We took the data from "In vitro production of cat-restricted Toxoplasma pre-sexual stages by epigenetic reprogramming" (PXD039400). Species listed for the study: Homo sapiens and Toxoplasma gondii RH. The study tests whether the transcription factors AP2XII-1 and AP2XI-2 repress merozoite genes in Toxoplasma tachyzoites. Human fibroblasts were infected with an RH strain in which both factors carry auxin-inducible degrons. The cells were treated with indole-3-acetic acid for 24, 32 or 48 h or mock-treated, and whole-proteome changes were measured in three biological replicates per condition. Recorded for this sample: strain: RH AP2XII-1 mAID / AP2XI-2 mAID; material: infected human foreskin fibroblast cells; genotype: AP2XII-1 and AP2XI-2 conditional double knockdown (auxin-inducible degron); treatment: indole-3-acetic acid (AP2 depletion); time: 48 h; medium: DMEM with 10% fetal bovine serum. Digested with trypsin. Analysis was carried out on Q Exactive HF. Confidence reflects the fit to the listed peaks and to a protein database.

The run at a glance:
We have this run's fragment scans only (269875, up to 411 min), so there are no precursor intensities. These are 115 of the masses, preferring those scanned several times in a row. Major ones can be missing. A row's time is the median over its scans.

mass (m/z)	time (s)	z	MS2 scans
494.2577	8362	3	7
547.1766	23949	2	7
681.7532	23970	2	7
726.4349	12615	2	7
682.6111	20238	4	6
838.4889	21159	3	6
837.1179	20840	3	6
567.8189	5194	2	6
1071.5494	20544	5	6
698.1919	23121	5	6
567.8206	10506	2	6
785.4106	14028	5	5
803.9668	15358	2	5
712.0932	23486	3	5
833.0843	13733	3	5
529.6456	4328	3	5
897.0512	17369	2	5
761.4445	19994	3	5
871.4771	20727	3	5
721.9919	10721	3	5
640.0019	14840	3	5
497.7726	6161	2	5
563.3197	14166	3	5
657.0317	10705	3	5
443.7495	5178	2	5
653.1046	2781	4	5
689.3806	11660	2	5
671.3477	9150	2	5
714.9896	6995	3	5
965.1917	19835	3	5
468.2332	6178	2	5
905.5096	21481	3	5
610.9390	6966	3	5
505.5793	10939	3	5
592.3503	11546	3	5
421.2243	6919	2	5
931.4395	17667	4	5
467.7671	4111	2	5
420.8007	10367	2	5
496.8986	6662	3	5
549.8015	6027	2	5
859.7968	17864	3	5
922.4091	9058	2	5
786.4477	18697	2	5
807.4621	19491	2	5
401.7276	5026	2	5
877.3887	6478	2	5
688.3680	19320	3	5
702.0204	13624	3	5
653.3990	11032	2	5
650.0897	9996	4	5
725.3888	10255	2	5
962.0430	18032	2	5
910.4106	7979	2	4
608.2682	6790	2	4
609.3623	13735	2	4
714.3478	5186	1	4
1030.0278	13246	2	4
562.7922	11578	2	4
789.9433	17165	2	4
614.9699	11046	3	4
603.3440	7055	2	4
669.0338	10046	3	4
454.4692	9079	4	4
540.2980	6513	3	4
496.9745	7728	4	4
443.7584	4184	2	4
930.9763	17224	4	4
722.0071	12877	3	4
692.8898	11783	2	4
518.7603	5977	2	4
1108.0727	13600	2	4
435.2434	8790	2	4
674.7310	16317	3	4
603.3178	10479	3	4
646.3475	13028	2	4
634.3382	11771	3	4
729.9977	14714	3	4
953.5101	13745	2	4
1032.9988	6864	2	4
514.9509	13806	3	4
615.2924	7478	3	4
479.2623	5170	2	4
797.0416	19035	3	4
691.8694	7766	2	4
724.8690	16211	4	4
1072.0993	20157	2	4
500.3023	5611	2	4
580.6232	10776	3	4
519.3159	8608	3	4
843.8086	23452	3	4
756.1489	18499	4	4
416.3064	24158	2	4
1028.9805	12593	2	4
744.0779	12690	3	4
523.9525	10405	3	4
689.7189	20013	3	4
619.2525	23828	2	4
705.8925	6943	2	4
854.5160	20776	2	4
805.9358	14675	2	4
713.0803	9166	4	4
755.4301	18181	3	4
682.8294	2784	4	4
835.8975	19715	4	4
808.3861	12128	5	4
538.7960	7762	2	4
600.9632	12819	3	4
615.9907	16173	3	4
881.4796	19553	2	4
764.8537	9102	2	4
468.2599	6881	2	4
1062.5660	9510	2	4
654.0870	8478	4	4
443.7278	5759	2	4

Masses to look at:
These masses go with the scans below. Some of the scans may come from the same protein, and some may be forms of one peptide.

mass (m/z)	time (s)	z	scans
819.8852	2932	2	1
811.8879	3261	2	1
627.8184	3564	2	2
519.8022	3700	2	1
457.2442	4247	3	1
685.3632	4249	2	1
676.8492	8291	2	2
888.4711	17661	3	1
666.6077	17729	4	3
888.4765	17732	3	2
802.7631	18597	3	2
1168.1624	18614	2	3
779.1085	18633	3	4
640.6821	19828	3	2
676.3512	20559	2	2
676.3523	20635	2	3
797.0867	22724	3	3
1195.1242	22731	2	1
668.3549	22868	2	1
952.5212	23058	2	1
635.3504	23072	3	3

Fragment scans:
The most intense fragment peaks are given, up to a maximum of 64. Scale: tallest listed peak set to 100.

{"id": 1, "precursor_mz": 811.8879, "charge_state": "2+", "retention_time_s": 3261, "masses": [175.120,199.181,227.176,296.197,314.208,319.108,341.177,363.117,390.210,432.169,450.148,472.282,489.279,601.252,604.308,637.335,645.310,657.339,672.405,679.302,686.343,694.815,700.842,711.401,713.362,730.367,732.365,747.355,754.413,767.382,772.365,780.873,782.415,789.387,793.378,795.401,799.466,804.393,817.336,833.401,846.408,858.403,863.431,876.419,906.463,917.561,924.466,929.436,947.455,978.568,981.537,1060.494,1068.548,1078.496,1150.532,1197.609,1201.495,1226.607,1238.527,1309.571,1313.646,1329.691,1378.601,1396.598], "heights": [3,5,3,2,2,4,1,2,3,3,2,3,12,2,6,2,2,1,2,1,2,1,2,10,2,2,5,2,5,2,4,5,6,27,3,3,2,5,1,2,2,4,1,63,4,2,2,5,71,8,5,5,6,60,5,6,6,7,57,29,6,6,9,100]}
Annotated peaks:
- 175.120: y1
- 199.181: a2
- 227.176: b2
- 296.197: b3-H2O
- 314.208: b3
- 319.108: int. SAC(cam)
- 363.117: int. AC(cam)M
- 390.210: y3
- 450.148: int. SAC(cam)M
- 489.279: y4
- 604.308: y5
- 732.365: y6
- 747.355: b7
- 772.365: y7-NH3
- 789.387: y7
- 858.403: y8-H2O
- 876.419: y8
- 947.455: y9
- 1060.494: y10-H2O
- 1078.496: y10
- 1238.527: y11
- 1309.571: y12
- 1396.598: y13
ID: IISAC(cam)MASGQDVNTR [0.99]
Protein: HEAT repeat-containing protein (BN1205_026320, B6KJ39, Toxoplasma gondii)

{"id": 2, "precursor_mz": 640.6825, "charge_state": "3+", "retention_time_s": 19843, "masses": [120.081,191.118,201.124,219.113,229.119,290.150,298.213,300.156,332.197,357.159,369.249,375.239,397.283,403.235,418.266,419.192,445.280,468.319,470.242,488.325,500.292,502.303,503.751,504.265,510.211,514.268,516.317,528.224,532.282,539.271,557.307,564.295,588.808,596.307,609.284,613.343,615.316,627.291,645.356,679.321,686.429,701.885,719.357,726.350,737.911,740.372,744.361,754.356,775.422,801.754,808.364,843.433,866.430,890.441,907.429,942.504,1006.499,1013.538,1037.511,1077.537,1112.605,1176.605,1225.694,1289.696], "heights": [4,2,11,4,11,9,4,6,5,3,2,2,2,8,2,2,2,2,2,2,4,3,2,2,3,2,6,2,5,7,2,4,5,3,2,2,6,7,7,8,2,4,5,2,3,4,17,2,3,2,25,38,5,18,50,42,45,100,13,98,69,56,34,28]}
Annotated peaks:
- 120.081: Imm-F
- 191.118: int. AF-CO
- 201.124: a2
- 219.113: int. AF
- 229.119: b2
- 290.150: int. AFA
- 298.213: int. ALL
- 300.156: b3
- 332.197: int. FAL
- 369.249: int. VAVV
- 397.283: int. ALLV
- 403.235: int. AFAL
- 419.192: int. EAFA
- 445.280: int. FALL
- 500.292: y4-CH4SO
- 503.751: y8++
- 539.271: y9++
- 564.295: y4
- 588.808: y10++
- 613.343: b6-H2O
- 645.356: y11++
- 679.321: y5
- 701.885: y12++
- 744.361: y6-CH4SO
- 808.364: y6
- 843.433: y7-CH4SO
- 907.429: y7
- 942.504: y8-CH4SO
- 1006.499: y8
- 1013.538: y9-CH4SO
- 1077.537: y9
- 1112.605: y10-CH4SO
- 1176.605: y10
- 1225.694: y11-CH4SO
- 1289.696: y11
ID: VEAFALLVAVVEDM(ox)NKR [0.99]
Protein: HEAT repeat-containing protein (BN1205_026320, B6KJ39, Toxoplasma gondii)

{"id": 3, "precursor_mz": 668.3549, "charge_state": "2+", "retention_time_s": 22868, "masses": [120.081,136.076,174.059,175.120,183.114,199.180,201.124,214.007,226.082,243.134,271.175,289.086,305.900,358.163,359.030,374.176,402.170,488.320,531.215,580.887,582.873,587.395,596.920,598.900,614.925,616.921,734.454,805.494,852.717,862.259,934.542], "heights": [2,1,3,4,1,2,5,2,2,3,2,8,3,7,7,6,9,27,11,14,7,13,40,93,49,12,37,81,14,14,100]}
Annotated peaks:
- 120.081: Imm-F
- 174.059: b1
- 175.120: y1
- 183.114: int. SL-H2O
- 201.124: int. SL
- 243.134: int. LE
- 271.175: y2-NH3
- 289.086: b2
- 358.163: int. DLE
- 374.176: a3
- 402.170: b3
- 488.320: y4
- 531.215: b4
- 587.395: y5
- 734.454: y6
- 805.494: y7
- 934.542: y8
ID: (ac)-MDLEAFVSLLR [0.99]
Protein: HEAT repeat-containing protein (BN1205_026320, B6KJ39, Toxoplasma gondii)

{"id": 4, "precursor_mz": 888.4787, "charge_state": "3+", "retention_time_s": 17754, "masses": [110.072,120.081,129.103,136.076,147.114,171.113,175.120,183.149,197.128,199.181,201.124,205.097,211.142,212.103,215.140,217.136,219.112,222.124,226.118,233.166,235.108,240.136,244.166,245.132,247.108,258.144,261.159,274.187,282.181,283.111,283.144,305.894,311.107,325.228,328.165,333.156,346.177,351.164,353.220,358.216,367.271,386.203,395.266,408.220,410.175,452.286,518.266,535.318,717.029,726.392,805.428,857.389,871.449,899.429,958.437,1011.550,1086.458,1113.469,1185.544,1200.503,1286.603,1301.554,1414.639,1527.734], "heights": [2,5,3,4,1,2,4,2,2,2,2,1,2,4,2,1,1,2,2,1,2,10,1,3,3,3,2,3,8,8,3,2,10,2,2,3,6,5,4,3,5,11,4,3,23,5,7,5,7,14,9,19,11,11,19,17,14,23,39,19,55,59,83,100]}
Annotated peaks:
- 110.072: Imm-H
- 175.120: y1
- 201.124: int. SL
- 226.118: int. QP
- 240.136: b2-H2O
- 258.144: b2
- 274.187: y2
- 353.220: int. PAAL
- 358.216: a3
- 386.203: b3
- 452.286: int. PAALV
- 518.266: y4
- 857.389: y7
- 958.437: y8
- 1185.544: y10
- 1286.603: y11
- 1414.639: y12
- 1527.734: y13
ID: EKQPAALVSLVLQTVQTHSDDEVR [0.90]
Protein: HEAT repeat-containing protein (BN1205_026320, B6KJ39, Toxoplasma gondii)

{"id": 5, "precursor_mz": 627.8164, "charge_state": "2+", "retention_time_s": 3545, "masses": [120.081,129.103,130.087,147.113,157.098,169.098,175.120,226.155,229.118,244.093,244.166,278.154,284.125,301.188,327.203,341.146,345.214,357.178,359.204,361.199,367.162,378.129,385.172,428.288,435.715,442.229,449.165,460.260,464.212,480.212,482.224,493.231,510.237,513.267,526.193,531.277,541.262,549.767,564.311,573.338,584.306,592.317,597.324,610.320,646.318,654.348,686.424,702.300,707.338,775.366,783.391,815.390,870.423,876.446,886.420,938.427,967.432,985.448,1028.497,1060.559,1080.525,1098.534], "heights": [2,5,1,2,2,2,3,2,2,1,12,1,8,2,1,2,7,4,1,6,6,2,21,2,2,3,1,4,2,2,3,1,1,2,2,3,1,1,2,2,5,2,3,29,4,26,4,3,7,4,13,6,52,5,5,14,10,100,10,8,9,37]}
Annotated peaks:
- 129.103: a2
- 157.098: b2
- 175.120: y1
- 229.118: int. ID
- 361.199: y2
- 435.715: y7++
- 493.231: y8++
- 541.262: y9-NH3++
- 549.767: y9++
- 597.324: y4
- 654.348: y5
- 783.391: y6
- 870.423: y7
- 967.432: y8-H2O
- 985.448: y8
- 1098.534: y9
ID: GVIDSEGHVWR [0.99]
Protein: HEAT repeat-containing protein (BN1205_026320, B6KJ39, Toxoplasma gondii)

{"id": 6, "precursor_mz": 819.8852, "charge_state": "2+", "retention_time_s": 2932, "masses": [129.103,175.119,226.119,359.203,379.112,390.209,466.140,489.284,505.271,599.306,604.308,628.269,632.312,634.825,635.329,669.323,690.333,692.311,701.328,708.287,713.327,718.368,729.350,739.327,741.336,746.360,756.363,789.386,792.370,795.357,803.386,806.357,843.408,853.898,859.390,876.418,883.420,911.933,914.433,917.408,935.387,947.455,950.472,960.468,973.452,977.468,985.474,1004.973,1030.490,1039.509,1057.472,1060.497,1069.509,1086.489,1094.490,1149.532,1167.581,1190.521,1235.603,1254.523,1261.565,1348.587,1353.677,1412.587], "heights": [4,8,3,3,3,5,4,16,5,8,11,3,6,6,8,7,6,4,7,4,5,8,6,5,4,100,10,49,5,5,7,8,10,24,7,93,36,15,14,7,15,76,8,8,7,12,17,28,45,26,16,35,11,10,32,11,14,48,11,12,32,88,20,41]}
Against scan 1, the neutral mass is about 15.99 Da heavier. The peaks in common include that scan's y1, y3, y5, y7, y8 and y9. Moved by the same mass: scan 1's y10 to 1094.490, y11 to 1254.523, y13 to 1412.587.
Annotated peaks:
- 175.119: y1
- 379.112: int. AC(cam)M(ox)
- 390.209: y3
- 466.140: int. SAC(cam)M(ox)
- 604.308: y5
- 692.311: b6
- 789.386: y7
- 843.408: b9-CH4SO
- 859.390: y8-NH3
- 876.418: y8
- 947.455: y9
- 1030.490: y10-CH4SO
- 1086.489: b11-CH4SO
- 1094.490: y10
- 1190.521: y11-CH4SO
- 1254.523: y11
- 1261.565: y12-CH4SO
- 1348.587: y13-CH4SO
- 1412.587: y13
ID: IISAC(cam)M(ox)ASGQDVNTR [0.99]
Protein: HEAT repeat-containing protein (BN1205_026320, B6KJ39, Toxoplasma gondii)

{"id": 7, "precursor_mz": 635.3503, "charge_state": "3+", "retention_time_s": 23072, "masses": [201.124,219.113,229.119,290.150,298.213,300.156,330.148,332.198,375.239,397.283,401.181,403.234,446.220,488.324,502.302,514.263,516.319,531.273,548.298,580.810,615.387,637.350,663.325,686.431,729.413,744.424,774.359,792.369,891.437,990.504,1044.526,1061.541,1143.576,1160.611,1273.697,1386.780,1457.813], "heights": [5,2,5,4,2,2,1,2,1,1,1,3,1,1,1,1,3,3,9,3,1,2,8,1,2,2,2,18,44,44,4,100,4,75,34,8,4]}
Compared with scan 2, the neutral mass is about 16.00 Da lighter. Shared peaks include scan 2's b2 and b3. Shifted by that mass: scan 2's y4 to 548.298, y5 to 663.325, y6 to 792.369, y7 to 891.437, y8 to 990.504.
Annotated peaks:
- 201.124: a2
- 219.113: int. AF
- 229.119: b2
- 290.150: int. AFA
- 298.213: int. ALL
- 300.156: b3
- 332.198: int. FAL
- 397.283: int. ALLV
- 403.234: int. AFAL
- 446.220: y7++
- 531.273: y9++
- 548.298: y4
- 580.810: y10++
- 637.350: y11++
- 663.325: y5
- 729.413: y13++
- 744.424: b7
- 774.359: y6-H2O
- 792.369: y6
- 891.437: y7
- 990.504: y8
- 1061.541: y9
- 1143.576: y10-NH3
- 1160.611: y10
- 1273.697: y11
- 1386.780: y12
- 1457.813: y13
ID: VEAFALLVAVVEDMNKR [0.99]
Protein: HEAT repeat-containing protein (BN1205_026320, B6KJ39, Toxoplasma gondii)

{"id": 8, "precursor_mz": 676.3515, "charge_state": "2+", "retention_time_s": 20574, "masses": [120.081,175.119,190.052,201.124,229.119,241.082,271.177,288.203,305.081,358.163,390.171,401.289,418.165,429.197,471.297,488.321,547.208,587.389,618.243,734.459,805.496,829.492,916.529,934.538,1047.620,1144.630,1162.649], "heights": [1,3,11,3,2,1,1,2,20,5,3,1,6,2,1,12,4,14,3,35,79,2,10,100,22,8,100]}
Relative to scan 3, the neutral mass is about 15.99 Da heavier. Recurring here: that scan's y1, y4, y5, y6, y7 and y8. Moved by the same mass: scan 3's b1 to 190.052, b2 to 305.081, b3 to 418.165, b4 to 547.208.
Annotated peaks:
- 120.081: Imm-F
- 175.119: y1
- 190.052: b1
- 201.124: int. SL
- 229.119: int. DL
- 241.082: b2-CH4SO
- 271.177: y2-NH3
- 288.203: y2
- 305.081: b2
- 358.163: int. DLE
- 390.171: a3
- 401.289: y3
- 418.165: b3
- 429.197: int. DLEA
- 471.297: y4-NH3
- 488.321: y4
- 547.208: b4
- 587.389: y5
- 618.243: b5
- 734.459: y6
- 805.496: y7
- 916.529: y8-H2O
- 934.538: y8
- 1047.620: y9
- 1144.630: y10-H2O
- 1162.649: y10
ID: (ac)-M(ox)DLEAFVSLLR [0.99]
Protein: HEAT repeat-containing protein (BN1205_026320, B6KJ39, Toxoplasma gondii)

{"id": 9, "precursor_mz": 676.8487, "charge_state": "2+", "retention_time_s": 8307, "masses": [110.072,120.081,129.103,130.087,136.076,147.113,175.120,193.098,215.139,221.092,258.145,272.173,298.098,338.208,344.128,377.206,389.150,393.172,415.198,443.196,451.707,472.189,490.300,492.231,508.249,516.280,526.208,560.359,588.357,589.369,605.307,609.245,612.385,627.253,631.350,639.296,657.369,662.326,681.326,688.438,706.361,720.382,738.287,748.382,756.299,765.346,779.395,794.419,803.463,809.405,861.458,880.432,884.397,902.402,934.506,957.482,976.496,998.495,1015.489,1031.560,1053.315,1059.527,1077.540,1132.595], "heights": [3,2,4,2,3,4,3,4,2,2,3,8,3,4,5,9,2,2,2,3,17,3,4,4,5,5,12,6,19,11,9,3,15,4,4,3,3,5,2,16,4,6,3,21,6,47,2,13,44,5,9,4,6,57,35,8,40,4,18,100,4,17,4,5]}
Annotated peaks:
- 110.072: Imm-H
- 129.103: y1-H2O
- 130.087: y1-NH3
- 147.113: y1
- 258.145: y2-H2O
- 298.098: int. HC(cam)
- 338.208: b3
- 377.206: y3
- 389.150: int. C(cam)LD
- 443.196: y7-NH3++
- 451.707: y7++
- 492.231: y4
- 508.249: y8++
- 526.208: int. HC(cam)LD
- 560.359: a5
- 588.357: b5
- 748.382: b6
- 765.346: y6
- 884.397: y7-H2O
- 902.402: y7
- 976.496: b8
- 1015.489: y8
- 1059.527: b9-H2O
- 1077.540: b9
ID: (pyro)-QILLHC(cam)LDTEK [0.99]
Protein: HEAT repeat-containing protein (BN1205_026320, B6KJ39, Toxoplasma gondii)
Likely co-fragmented peptide: GYTPMDVVLTTR (2+, m/z 676.85): y1 175.120, b2 221.092, y4 490.300, y5 589.369, y6 688.438, y7 803.463, y8 934.506, y9 1031.560

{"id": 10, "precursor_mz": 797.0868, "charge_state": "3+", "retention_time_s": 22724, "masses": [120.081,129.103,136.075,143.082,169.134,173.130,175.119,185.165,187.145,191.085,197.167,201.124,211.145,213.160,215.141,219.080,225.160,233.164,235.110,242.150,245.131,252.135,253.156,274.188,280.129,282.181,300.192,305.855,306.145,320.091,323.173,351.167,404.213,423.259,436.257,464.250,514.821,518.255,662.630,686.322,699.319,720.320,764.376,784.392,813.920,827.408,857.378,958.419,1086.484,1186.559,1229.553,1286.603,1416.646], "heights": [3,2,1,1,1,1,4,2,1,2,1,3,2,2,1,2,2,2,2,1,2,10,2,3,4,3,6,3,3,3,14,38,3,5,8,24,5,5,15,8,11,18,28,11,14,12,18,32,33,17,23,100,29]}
Against scan 4, this peptide measures about 274.18 Da lighter. Recurring here: that scan's y1, y2, y4, y7, y8 and y11.
Annotated peaks:
- 143.082: int. AA
- 173.130: int. SL-CO
- 175.119: y1
- 185.165: int. LV-CO
- 191.085: b2-H2O
- 201.124: int. SL
- 213.160: int. LV
- 242.150: int. LQ
- 252.135: a3
- 274.188: y2
- 280.129: b3
- 282.181: int. LVS-H2O
- 300.192: int. LVS
- 323.173: a4
- 351.167: b4
- 436.257: a5
- 464.250: b5
- 518.255: y4
- 699.319: y12-NH3++
- 720.320: y6
- 764.376: y13++
- 857.378: y7
- 958.419: y8
- 1086.484: y9
- 1286.603: y11
ID: (pyro)-QPAALVSLVLQTVQTHSDDEVR [0.99]
Protein: HEAT repeat-containing protein (BN1205_026320, B6KJ39, Toxoplasma gondii)

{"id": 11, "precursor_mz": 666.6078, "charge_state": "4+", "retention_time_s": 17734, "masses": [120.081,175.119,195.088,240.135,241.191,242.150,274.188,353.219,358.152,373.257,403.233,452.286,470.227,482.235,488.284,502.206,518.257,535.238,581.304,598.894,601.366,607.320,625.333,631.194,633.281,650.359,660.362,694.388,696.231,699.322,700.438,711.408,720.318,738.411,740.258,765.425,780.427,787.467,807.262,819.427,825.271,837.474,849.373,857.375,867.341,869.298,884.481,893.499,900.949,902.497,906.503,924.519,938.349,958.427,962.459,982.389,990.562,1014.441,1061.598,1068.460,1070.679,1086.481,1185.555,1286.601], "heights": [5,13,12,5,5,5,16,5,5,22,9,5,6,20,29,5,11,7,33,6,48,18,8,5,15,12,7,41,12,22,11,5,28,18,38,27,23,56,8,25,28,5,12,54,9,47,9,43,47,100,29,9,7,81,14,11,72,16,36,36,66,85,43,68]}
Same neutral mass as scan 4, in a different charge state and at about the same time. Recurring here: scan 4's y1, y2, y4, y7, y8, y10 and y11.
Annotated peaks:
- 175.119: y1
- 240.135: b2-H2O
- 274.188: y2
- 353.219: int. PAAL
- 403.233: y3
- 452.286: int. PAALV
- 518.257: y4
- 535.238: y9-NH3++
- 607.320: b6-H2O
- 625.333: b6
- 633.281: y5
- 699.322: y12-NH3++
- 720.318: y6
- 738.411: b7
- 837.474: b8
- 857.375: y7
- 906.503: b9-H2O
- 924.519: b9
- 958.427: y8
- 1068.460: y9-H2O
- 1086.481: y9
- 1185.555: y10
- 1286.601: y11
ID: EKQPAALVSLVLQTVQTHSDDEVR [0.99]
Protein: HEAT repeat-containing protein (BN1205_026320, B6KJ39, Toxoplasma gondii)

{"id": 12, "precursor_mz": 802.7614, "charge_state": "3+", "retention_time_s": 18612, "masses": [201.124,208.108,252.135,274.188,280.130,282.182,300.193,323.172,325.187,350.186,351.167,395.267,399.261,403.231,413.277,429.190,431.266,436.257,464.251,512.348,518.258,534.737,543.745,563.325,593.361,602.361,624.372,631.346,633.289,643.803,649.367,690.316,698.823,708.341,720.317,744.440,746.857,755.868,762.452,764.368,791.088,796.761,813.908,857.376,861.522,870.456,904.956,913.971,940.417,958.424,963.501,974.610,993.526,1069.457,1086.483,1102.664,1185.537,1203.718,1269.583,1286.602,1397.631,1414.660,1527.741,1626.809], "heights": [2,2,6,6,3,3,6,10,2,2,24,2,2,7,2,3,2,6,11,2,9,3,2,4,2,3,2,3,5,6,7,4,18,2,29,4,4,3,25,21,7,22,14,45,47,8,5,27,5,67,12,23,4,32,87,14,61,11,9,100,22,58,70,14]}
Against scan 10, this peptide measures about 17.02 Da heavier. Recurring here: scan 10's y2, y4, y6, y7, y8, y9, y11 and y13++.
Annotated peaks:
- 201.124: int. SL
- 208.108: b2-H2O
- 274.188: y2
- 280.130: b3-NH3
- 282.182: int. LVS-H2O
- 300.193: int. LVS
- 350.186: b4-H2O
- 351.167: b4-NH3
- 399.261: int. VSLV
- 403.231: y3
- 413.277: int. LVSL
- 429.190: y7++
- 464.251: b5-NH3
- 518.258: y4
- 534.737: y9-H2O++
- 543.745: y9++
- 563.325: b6-NH3
- 633.289: y5
- 643.803: y11++
- 649.367: b7-H2O
- 698.823: y12-H2O++
- 720.317: y6
- 755.868: y13-NH3++
- 762.452: b8-H2O
- 764.368: y13++
- 796.761: precursor-H2O+++
- 813.908: y14++
- 857.376: y7
- 861.522: b9-H2O
- 870.456: y15++
- 904.956: y16-H2O++
- 913.971: y16++
- 940.417: y8-H2O
- 958.424: y8
- 963.501: y17++
- 974.610: b10-H2O
- 993.526: b19-H2O++
- 1069.457: y9-NH3
- 1086.483: y9
- 1102.664: b11-H2O
- 1203.718: b12-H2O
- 1269.583: y11-NH3
- 1286.602: y11
- 1397.631: y12-NH3
- 1414.660: y12
- 1527.741: y13
- 1626.809: y14
ID: QPAALVSLVLQTVQTHSDDEVR [0.99]
Protein: HEAT repeat-containing protein (BN1205_026320, B6KJ39, Toxoplasma gondii)

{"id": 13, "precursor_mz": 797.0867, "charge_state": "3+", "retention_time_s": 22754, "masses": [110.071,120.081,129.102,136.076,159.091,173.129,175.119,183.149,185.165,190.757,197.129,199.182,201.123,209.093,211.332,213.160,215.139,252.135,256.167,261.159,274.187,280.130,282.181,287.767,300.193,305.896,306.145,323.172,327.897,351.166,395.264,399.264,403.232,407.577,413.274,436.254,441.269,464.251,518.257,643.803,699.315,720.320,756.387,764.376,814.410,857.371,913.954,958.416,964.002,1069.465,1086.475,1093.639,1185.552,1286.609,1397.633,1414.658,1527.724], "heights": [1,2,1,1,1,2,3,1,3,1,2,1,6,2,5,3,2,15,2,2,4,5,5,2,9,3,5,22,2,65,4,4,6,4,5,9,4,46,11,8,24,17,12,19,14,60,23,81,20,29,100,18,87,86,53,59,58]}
The same precursor as scan 10. The peaks in common include that scan's y2, y4, y6, y7, y8, y9, y11 and y13++.
Annotated peaks:
- 110.071: Imm-H
- 173.129: int. SL-CO
- 175.119: y1
- 185.165: int. LV-CO
- 201.123: int. SL
- 209.093: b2
- 213.160: int. LV
- 252.135: a3
- 256.167: int. AAL
- 274.187: y2
- 280.130: b3
- 282.181: int. LVS-H2O
- 300.193: int. LVS
- 323.172: a4
- 351.166: b4
- 403.232: y3
- 413.274: int. LVSL
- 436.254: a5
- 464.251: b5
- 518.257: y4
- 643.803: y11++
- 699.315: y12-NH3++
- 720.320: y6
- 764.376: y13++
- 857.371: y7
- 913.954: y16++
- 958.416: y8
- 1069.465: y9-NH3
- 1086.475: y9
- 1185.552: y10
- 1286.609: y11
- 1397.633: y12-NH3
- 1414.658: y12
- 1527.724: y13
ID: (pyro)-QPAALVSLVLQTVQTHSDDEVR [0.99]
Protein: HEAT repeat-containing protein (BN1205_026320, B6KJ39, Toxoplasma gondii)

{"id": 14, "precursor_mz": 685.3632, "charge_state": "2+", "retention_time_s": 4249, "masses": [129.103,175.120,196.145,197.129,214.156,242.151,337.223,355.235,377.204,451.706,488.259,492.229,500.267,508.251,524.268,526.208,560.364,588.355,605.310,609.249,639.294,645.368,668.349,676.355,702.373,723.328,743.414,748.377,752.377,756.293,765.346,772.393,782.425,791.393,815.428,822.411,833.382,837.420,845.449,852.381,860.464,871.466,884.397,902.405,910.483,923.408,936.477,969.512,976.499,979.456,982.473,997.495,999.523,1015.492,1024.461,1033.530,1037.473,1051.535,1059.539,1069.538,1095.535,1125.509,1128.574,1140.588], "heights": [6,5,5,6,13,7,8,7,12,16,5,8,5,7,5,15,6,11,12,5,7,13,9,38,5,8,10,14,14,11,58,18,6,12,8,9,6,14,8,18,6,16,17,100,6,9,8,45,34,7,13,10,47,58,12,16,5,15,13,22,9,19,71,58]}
Against scan 9, the neutral mass is about 17.03 Da heavier. Shared peaks include that scan's y3, y4, y6, y7, y7++, y8 and y8++. Shifted by that mass: scan 9's b3 to 355.235.
Annotated peaks:
- 129.103: y1-H2O
- 214.156: a2
- 242.151: b2
- 337.223: b3-H2O
- 355.235: b3
- 377.204: y3
- 451.706: y7++
- 488.259: b8-H2O++
- 492.229: y4
- 508.251: y8++
- 524.268: int. LLHC(cam)
- 526.208: int. HC(cam)LD
- 588.355: b5-NH3
- 605.310: y5
- 676.355: precursor-H2O++
- 748.377: b6-NH3
- 765.346: y6
- 884.397: y7-H2O
- 902.405: y7
- 976.499: b8-NH3
- 1015.492: y8
- 1128.574: y9
ID: QILLHC(cam)LDTEK [0.99]
Protein: HEAT repeat-containing protein (BN1205_026320, B6KJ39, Toxoplasma gondii)

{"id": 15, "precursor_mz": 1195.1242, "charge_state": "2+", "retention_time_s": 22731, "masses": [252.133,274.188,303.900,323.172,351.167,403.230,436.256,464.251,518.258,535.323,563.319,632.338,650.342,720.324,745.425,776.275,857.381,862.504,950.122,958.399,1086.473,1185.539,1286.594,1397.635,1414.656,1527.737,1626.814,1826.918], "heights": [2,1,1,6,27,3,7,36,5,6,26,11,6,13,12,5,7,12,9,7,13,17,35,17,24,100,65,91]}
The same neutral mass as scan 13, in a different charge state and at about the same time. The peaks in common include scan 13's y4, y6, y7, y9, y10, y11, y12 and y13.
Annotated peaks:
- 252.133: a3
- 274.188: y2
- 323.172: a4
- 351.167: b4
- 403.230: y3
- 436.256: a5
- 464.251: b5
- 518.258: y4
- 535.323: a6
- 563.319: b6
- 632.338: b7-H2O
- 650.342: b7
- 720.324: y6
- 745.425: b8-H2O
- 857.381: y7
- 862.504: b9
- 1086.473: y9
- 1185.539: y10
- 1286.594: y11
- 1397.635: y12-NH3
- 1414.656: y12
- 1527.737: y13
- 1626.814: y14
- 1826.918: y16
ID: (pyro)-QPAALVSLVLQTVQTHSDDEVR [0.99]
Protein: HEAT repeat-containing protein (BN1205_026320, B6KJ39, Toxoplasma gondii)

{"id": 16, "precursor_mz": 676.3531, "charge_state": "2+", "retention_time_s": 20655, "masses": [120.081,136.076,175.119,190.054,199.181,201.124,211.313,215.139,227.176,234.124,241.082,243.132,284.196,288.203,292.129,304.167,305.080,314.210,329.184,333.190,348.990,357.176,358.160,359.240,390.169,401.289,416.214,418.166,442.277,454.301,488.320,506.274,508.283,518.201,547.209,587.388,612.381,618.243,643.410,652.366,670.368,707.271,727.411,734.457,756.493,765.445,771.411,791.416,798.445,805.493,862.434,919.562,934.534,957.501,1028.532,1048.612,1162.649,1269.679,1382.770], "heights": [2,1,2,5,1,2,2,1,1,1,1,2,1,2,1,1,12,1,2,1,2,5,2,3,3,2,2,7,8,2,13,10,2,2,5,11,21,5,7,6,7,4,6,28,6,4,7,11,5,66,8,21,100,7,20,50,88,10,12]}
Same precursor as scan 8. Recurring here: that scan's y2, y3, y4, y5, y6, y7, y8 and y10.
Annotated peaks:
- 120.081: Imm-F
- 175.119: y1
- 190.054: b1
- 199.181: int. LL-CO
- 201.124: int. SL
- 215.139: int. LE-CO
- 227.176: int. LL
- 241.082: b2-CH4SO
- 243.132: int. LE
- 288.203: y2
- 305.080: b2
- 314.210: int. SLL
- 358.160: int. DLE
- 390.169: a3
- 401.289: y3
- 418.166: b3
- 488.320: y4
- 547.209: b4
- 587.388: y5
- 618.243: b5
- 734.457: y6
- 805.493: y7
- 934.534: y8
- 1162.649: y10
ID: (ac)-M(ox)DLEAFVSLLR [0.99]
Protein: HEAT repeat-containing protein (BN1205_026320, B6KJ39, Toxoplasma gondii)

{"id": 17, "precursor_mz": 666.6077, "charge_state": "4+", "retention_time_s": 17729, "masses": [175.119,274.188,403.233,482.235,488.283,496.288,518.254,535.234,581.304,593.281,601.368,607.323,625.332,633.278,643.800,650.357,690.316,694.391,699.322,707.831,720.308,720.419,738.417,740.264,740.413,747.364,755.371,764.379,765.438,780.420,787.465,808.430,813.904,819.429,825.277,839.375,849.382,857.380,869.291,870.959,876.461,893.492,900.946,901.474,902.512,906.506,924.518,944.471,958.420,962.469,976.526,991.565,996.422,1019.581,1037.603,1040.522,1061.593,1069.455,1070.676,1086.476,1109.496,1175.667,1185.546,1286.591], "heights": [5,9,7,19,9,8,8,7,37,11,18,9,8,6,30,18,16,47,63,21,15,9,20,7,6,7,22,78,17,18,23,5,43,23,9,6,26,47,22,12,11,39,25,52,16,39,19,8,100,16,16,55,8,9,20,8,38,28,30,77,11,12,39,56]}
Same precursor as scan 11 and at about the same time. Recurring here: scan 11's y4, y5, y6, y7, y8, y9, y10 and y11.
Annotated peaks:
- 175.119: y1
- 274.188: y2
- 403.233: y3
- 518.254: y4
- 535.234: y9-NH3++
- 593.281: y10++
- 607.323: b6-H2O
- 625.332: b6
- 633.278: y5
- 643.800: y11++
- 699.322: y12-NH3++
- 707.831: y12++
- 720.308: y6
- 738.417: b7
- 755.371: y13-H2O++
- 764.379: y13++
- 813.904: y14++
- 839.375: y7-H2O
- 857.380: y7
- 906.506: b9-H2O
- 924.518: b9
- 958.420: y8
- 1019.581: b10-H2O
- 1037.603: b10
- 1069.455: y9-NH3
- 1086.476: y9
- 1185.546: y10
- 1286.591: y11
ID: EKQPAALVSLVLQTVQTHSDDEVR [0.99]
Protein: HEAT repeat-containing protein (BN1205_026320, B6KJ39, Toxoplasma gondii)

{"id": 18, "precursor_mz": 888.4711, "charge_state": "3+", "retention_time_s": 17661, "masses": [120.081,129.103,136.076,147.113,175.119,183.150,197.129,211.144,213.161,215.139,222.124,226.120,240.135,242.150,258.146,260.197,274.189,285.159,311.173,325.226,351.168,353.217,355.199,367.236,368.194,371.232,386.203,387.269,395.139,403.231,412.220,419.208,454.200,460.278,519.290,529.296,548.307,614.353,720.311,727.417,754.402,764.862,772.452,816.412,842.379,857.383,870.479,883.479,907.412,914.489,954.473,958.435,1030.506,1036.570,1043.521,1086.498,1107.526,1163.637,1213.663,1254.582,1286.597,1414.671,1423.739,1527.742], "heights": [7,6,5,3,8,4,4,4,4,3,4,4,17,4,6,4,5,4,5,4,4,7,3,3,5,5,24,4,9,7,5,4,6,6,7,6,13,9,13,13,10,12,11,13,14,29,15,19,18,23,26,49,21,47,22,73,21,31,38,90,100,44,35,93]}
Same neutral mass as scan 17, at another charge. Shared peaks include scan 17's y1, y2, y3, y6, y7, y8, y9 and y11.
Annotated peaks:
- 175.119: y1
- 213.161: int. LV
- 226.120: int. QP
- 240.135: b2-H2O
- 242.150: int. LQ
- 258.146: b2
- 274.189: y2
- 353.217: int. PAAL
- 368.194: b3-H2O
- 371.232: int. ALVS
- 386.203: b3
- 403.231: y3
- 720.311: y6
- 857.383: y7
- 958.435: y8
- 1086.498: y9
- 1286.597: y11
- 1414.671: y12
- 1527.742: y13
ID: EKQPAALVSLVLQTVQTHSDDEVR [0.99]
Protein: HEAT repeat-containing protein (BN1205_026320, B6KJ39, Toxoplasma gondii)

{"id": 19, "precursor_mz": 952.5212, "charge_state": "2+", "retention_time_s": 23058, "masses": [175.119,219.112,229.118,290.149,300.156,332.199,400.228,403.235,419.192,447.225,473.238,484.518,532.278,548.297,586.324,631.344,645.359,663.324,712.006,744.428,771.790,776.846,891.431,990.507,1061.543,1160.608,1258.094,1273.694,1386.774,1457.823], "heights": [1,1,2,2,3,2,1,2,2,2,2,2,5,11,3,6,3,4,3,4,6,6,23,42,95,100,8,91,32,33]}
The same neutral mass as scan 7, in a different charge state and at about the same time. The peaks in common include scan 7's y5, y7, y8, y9, y10, y11, y12 and y13.
Annotated peaks:
- 175.119: y1
- 219.112: int. AF
- 229.118: b2
- 290.149: int. AFA
- 300.156: b3
- 332.199: int. FAL
- 400.228: y3-NH3
- 403.235: int. AFAL
- 419.192: int. EAFA
- 447.225: b4
- 548.297: y4
- 631.344: b6
- 663.324: y5
- 744.428: b7
- 891.431: y7
- 990.507: y8
- 1061.543: y9
- 1160.608: y10
- 1273.694: y11
- 1386.774: y12
- 1457.823: y13
ID: VEAFALLVAVVEDMNKR [0.99]
Protein: HEAT repeat-containing protein (BN1205_026320, B6KJ39, Toxoplasma gondii)

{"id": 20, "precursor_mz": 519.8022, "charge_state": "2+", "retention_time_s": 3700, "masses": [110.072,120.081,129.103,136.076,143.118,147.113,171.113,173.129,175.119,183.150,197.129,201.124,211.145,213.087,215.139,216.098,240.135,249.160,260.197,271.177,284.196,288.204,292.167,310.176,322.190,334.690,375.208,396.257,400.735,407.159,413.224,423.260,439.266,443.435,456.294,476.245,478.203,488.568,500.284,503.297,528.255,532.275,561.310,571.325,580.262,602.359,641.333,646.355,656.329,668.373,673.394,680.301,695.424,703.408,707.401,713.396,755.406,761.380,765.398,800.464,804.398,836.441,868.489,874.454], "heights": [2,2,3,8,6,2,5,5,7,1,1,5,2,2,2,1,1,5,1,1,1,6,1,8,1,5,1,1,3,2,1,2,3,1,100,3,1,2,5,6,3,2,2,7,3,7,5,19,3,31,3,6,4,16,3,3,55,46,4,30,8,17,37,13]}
Annotated peaks:
- 143.118: a2
- 171.113: b2
- 173.129: int. IS-CO
- 175.119: y1
- 201.124: int. IS
- 213.087: int. PD
- 271.177: y2-NH3
- 284.196: b3
- 288.204: y2
- 334.690: y6++
- 439.266: y4-NH3
- 456.294: y4
- 571.325: y5
- 668.373: y6
- 755.406: y7
- 868.489: y8
ID: AVISPDPALR [0.99]
Protein: HEAT repeat-containing protein (BN1205_026320, B6KJ39, Toxoplasma gondii)

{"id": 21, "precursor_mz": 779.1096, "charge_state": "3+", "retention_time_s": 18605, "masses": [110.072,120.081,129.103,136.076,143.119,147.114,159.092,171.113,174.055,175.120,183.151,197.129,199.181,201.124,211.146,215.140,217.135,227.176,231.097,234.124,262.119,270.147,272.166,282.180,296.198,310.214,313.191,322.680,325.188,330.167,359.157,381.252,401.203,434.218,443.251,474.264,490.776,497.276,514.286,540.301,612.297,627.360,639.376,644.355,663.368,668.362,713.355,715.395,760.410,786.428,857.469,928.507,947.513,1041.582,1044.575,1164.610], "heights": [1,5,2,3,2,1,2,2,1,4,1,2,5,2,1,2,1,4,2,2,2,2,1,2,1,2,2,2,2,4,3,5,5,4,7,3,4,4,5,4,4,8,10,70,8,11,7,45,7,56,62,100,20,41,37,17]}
Annotated peaks:
- 175.120: y1
- 183.151: int. PL-CO
- 197.129: int. PV
- 199.181: a2
- 201.124: int. LS
- 211.146: int. PL
- 215.140: int. LT
- 227.176: b2
- 231.097: int. TE
- 282.180: int. IAP
- 296.198: b3-H2O
- 310.214: int. PVL
- 322.680: y5++
- 330.167: int. LSE
- 359.157: int. TEQ
- 381.252: int. IAPV
- 401.203: int. SEIA
- 434.218: y3
- 443.251: b4
- 540.301: int. PVLTE
- 627.360: b6
- 644.355: y5
- 668.362: int. PVLTEQ
- 715.395: y6
- 786.428: y7
- 857.469: y8
- 928.507: y9
- 1041.582: y10
ID: ILSEIAPVLTEQLAAAAPLVC(cam)R [0.98]
Protein: HEAT repeat-containing protein (BN1205_026320, B6KJ39, Toxoplasma gondii)

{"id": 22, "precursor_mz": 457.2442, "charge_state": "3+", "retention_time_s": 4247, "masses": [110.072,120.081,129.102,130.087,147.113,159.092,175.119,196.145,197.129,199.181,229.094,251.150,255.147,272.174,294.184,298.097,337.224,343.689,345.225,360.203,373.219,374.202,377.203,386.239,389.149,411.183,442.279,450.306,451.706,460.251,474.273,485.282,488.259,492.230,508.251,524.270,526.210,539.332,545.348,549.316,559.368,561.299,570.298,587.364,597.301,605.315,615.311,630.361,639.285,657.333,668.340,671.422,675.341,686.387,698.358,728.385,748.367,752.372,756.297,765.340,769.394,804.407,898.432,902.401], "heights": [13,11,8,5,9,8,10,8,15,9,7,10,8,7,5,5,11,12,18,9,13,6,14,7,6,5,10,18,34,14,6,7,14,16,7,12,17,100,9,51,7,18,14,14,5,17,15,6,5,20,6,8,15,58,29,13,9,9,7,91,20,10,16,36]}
The same neutral mass as scan 14, at another charge and at about the same time. Recurring here: that scan's y3, y4, y5, y6, y7, y7++ and y8++.
Annotated peaks:
- 110.072: Imm-H
- 129.102: y1-H2O
- 130.087: y1-NH3
- 147.113: y1
- 294.184: b5-H2O++
- 337.224: b3-H2O
- 374.202: b6-H2O++
- 377.203: y3
- 389.149: int. C(cam)LD
- 411.183: int. LHC(cam)
- 450.306: b4-H2O
- 451.706: y7++
- 488.259: b8-H2O++
- 492.230: y4
- 508.251: y8++
- 526.210: int. HC(cam)LD
- 587.364: b5-H2O
- 605.315: y5
- 765.340: y6
- 902.401: y7
ID: QILLHC(cam)LDTEK [0.99]
Protein: HEAT repeat-containing protein (BN1205_026320, B6KJ39, Toxoplasma gondii)

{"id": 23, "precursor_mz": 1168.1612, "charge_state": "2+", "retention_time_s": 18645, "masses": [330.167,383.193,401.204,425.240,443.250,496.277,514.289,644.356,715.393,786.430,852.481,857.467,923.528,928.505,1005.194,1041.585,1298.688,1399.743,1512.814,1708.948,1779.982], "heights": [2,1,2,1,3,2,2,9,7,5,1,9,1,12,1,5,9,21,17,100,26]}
The same neutral mass as scan 21, in a different charge state. The peaks in common include that scan's b4, y5, y6, y7, y8, y9 and y10.
Annotated peaks:
- 330.167: int. LSE
- 401.204: int. SEIA
- 425.240: b4-H2O
- 443.250: b4
- 644.356: y5
- 715.393: y6
- 786.430: y7
- 857.467: y8
- 928.505: y9
- 1041.585: y10
- 1298.688: y12
- 1399.743: y13
- 1512.814: y14
- 1708.948: y16
- 1779.982: y17
ID: ILSEIAPVLTEQLAAAAPLVC(cam)R [0.99]
Protein: HEAT repeat-containing protein (BN1205_026320, B6KJ39, Toxoplasma gondii)

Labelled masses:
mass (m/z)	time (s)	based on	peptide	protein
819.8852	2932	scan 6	IISAC(cam)M(ox)ASGQDVNTR	HEAT repeat-containing protein (B6KJ39)
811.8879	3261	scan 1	IISAC(cam)MASGQDVNTR	HEAT repeat-containing protein (B6KJ39)
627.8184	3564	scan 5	GVIDSEGHVWR	HEAT repeat-containing protein (B6KJ39)
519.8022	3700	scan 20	AVISPDPALR	HEAT repeat-containing protein (B6KJ39)
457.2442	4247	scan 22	QILLHC(cam)LDTEK	HEAT repeat-containing protein (B6KJ39)
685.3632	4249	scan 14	QILLHC(cam)LDTEK	HEAT repeat-containing protein (B6KJ39)
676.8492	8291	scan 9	(pyro)-QILLHC(cam)LDTEK	HEAT repeat-containing protein (B6KJ39)
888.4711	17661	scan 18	EKQPAALVSLVLQTVQTHSDDEVR	HEAT repeat-containing protein (B6KJ39)
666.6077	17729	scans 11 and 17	EKQPAALVSLVLQTVQTHSDDEVR	HEAT repeat-containing protein (B6KJ39)
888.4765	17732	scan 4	EKQPAALVSLVLQTVQTHSDDEVR	HEAT repeat-containing protein (B6KJ39)
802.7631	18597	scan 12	QPAALVSLVLQTVQTHSDDEVR	HEAT repeat-containing protein (B6KJ39)
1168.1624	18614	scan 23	ILSEIAPVLTEQLAAAAPLVC(cam)R	HEAT repeat-containing protein (B6KJ39)
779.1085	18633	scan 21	ILSEIAPVLTEQLAAAAPLVC(cam)R	HEAT repeat-containing protein (B6KJ39)
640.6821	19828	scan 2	VEAFALLVAVVEDM(ox)NKR	HEAT repeat-containing protein (B6KJ39)
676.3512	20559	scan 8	(ac)-M(ox)DLEAFVSLLR	HEAT repeat-containing protein (B6KJ39)
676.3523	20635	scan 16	(ac)-M(ox)DLEAFVSLLR	HEAT repeat-containing protein (B6KJ39)
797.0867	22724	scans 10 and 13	(pyro)-QPAALVSLVLQTVQTHSDDEVR	HEAT repeat-containing protein (B6KJ39)
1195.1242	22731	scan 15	(pyro)-QPAALVSLVLQTVQTHSDDEVR	HEAT repeat-containing protein (B6KJ39)
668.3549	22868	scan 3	(ac)-MDLEAFVSLLR	HEAT repeat-containing protein (B6KJ39)
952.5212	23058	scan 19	VEAFALLVAVVEDMNKR	HEAT repeat-containing protein (B6KJ39)
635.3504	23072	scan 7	VEAFALLVAVVEDMNKR	HEAT repeat-containing protein (B6KJ39)

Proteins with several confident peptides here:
- Scans 1, 2, 3, 4, 5, 6, 7, 8, 9, 10, 11, 12, 13, 14, 15, 16, 17, 18, 19, 20, 21, 22 and 23: 9 peptides of HEAT repeat-containing protein (BN1205_026320, B6KJ39, Toxoplasma gondii). These scans cover residues 1-21, 33-56, 69-79, 91-101 and 151-204 of its 1238 residues.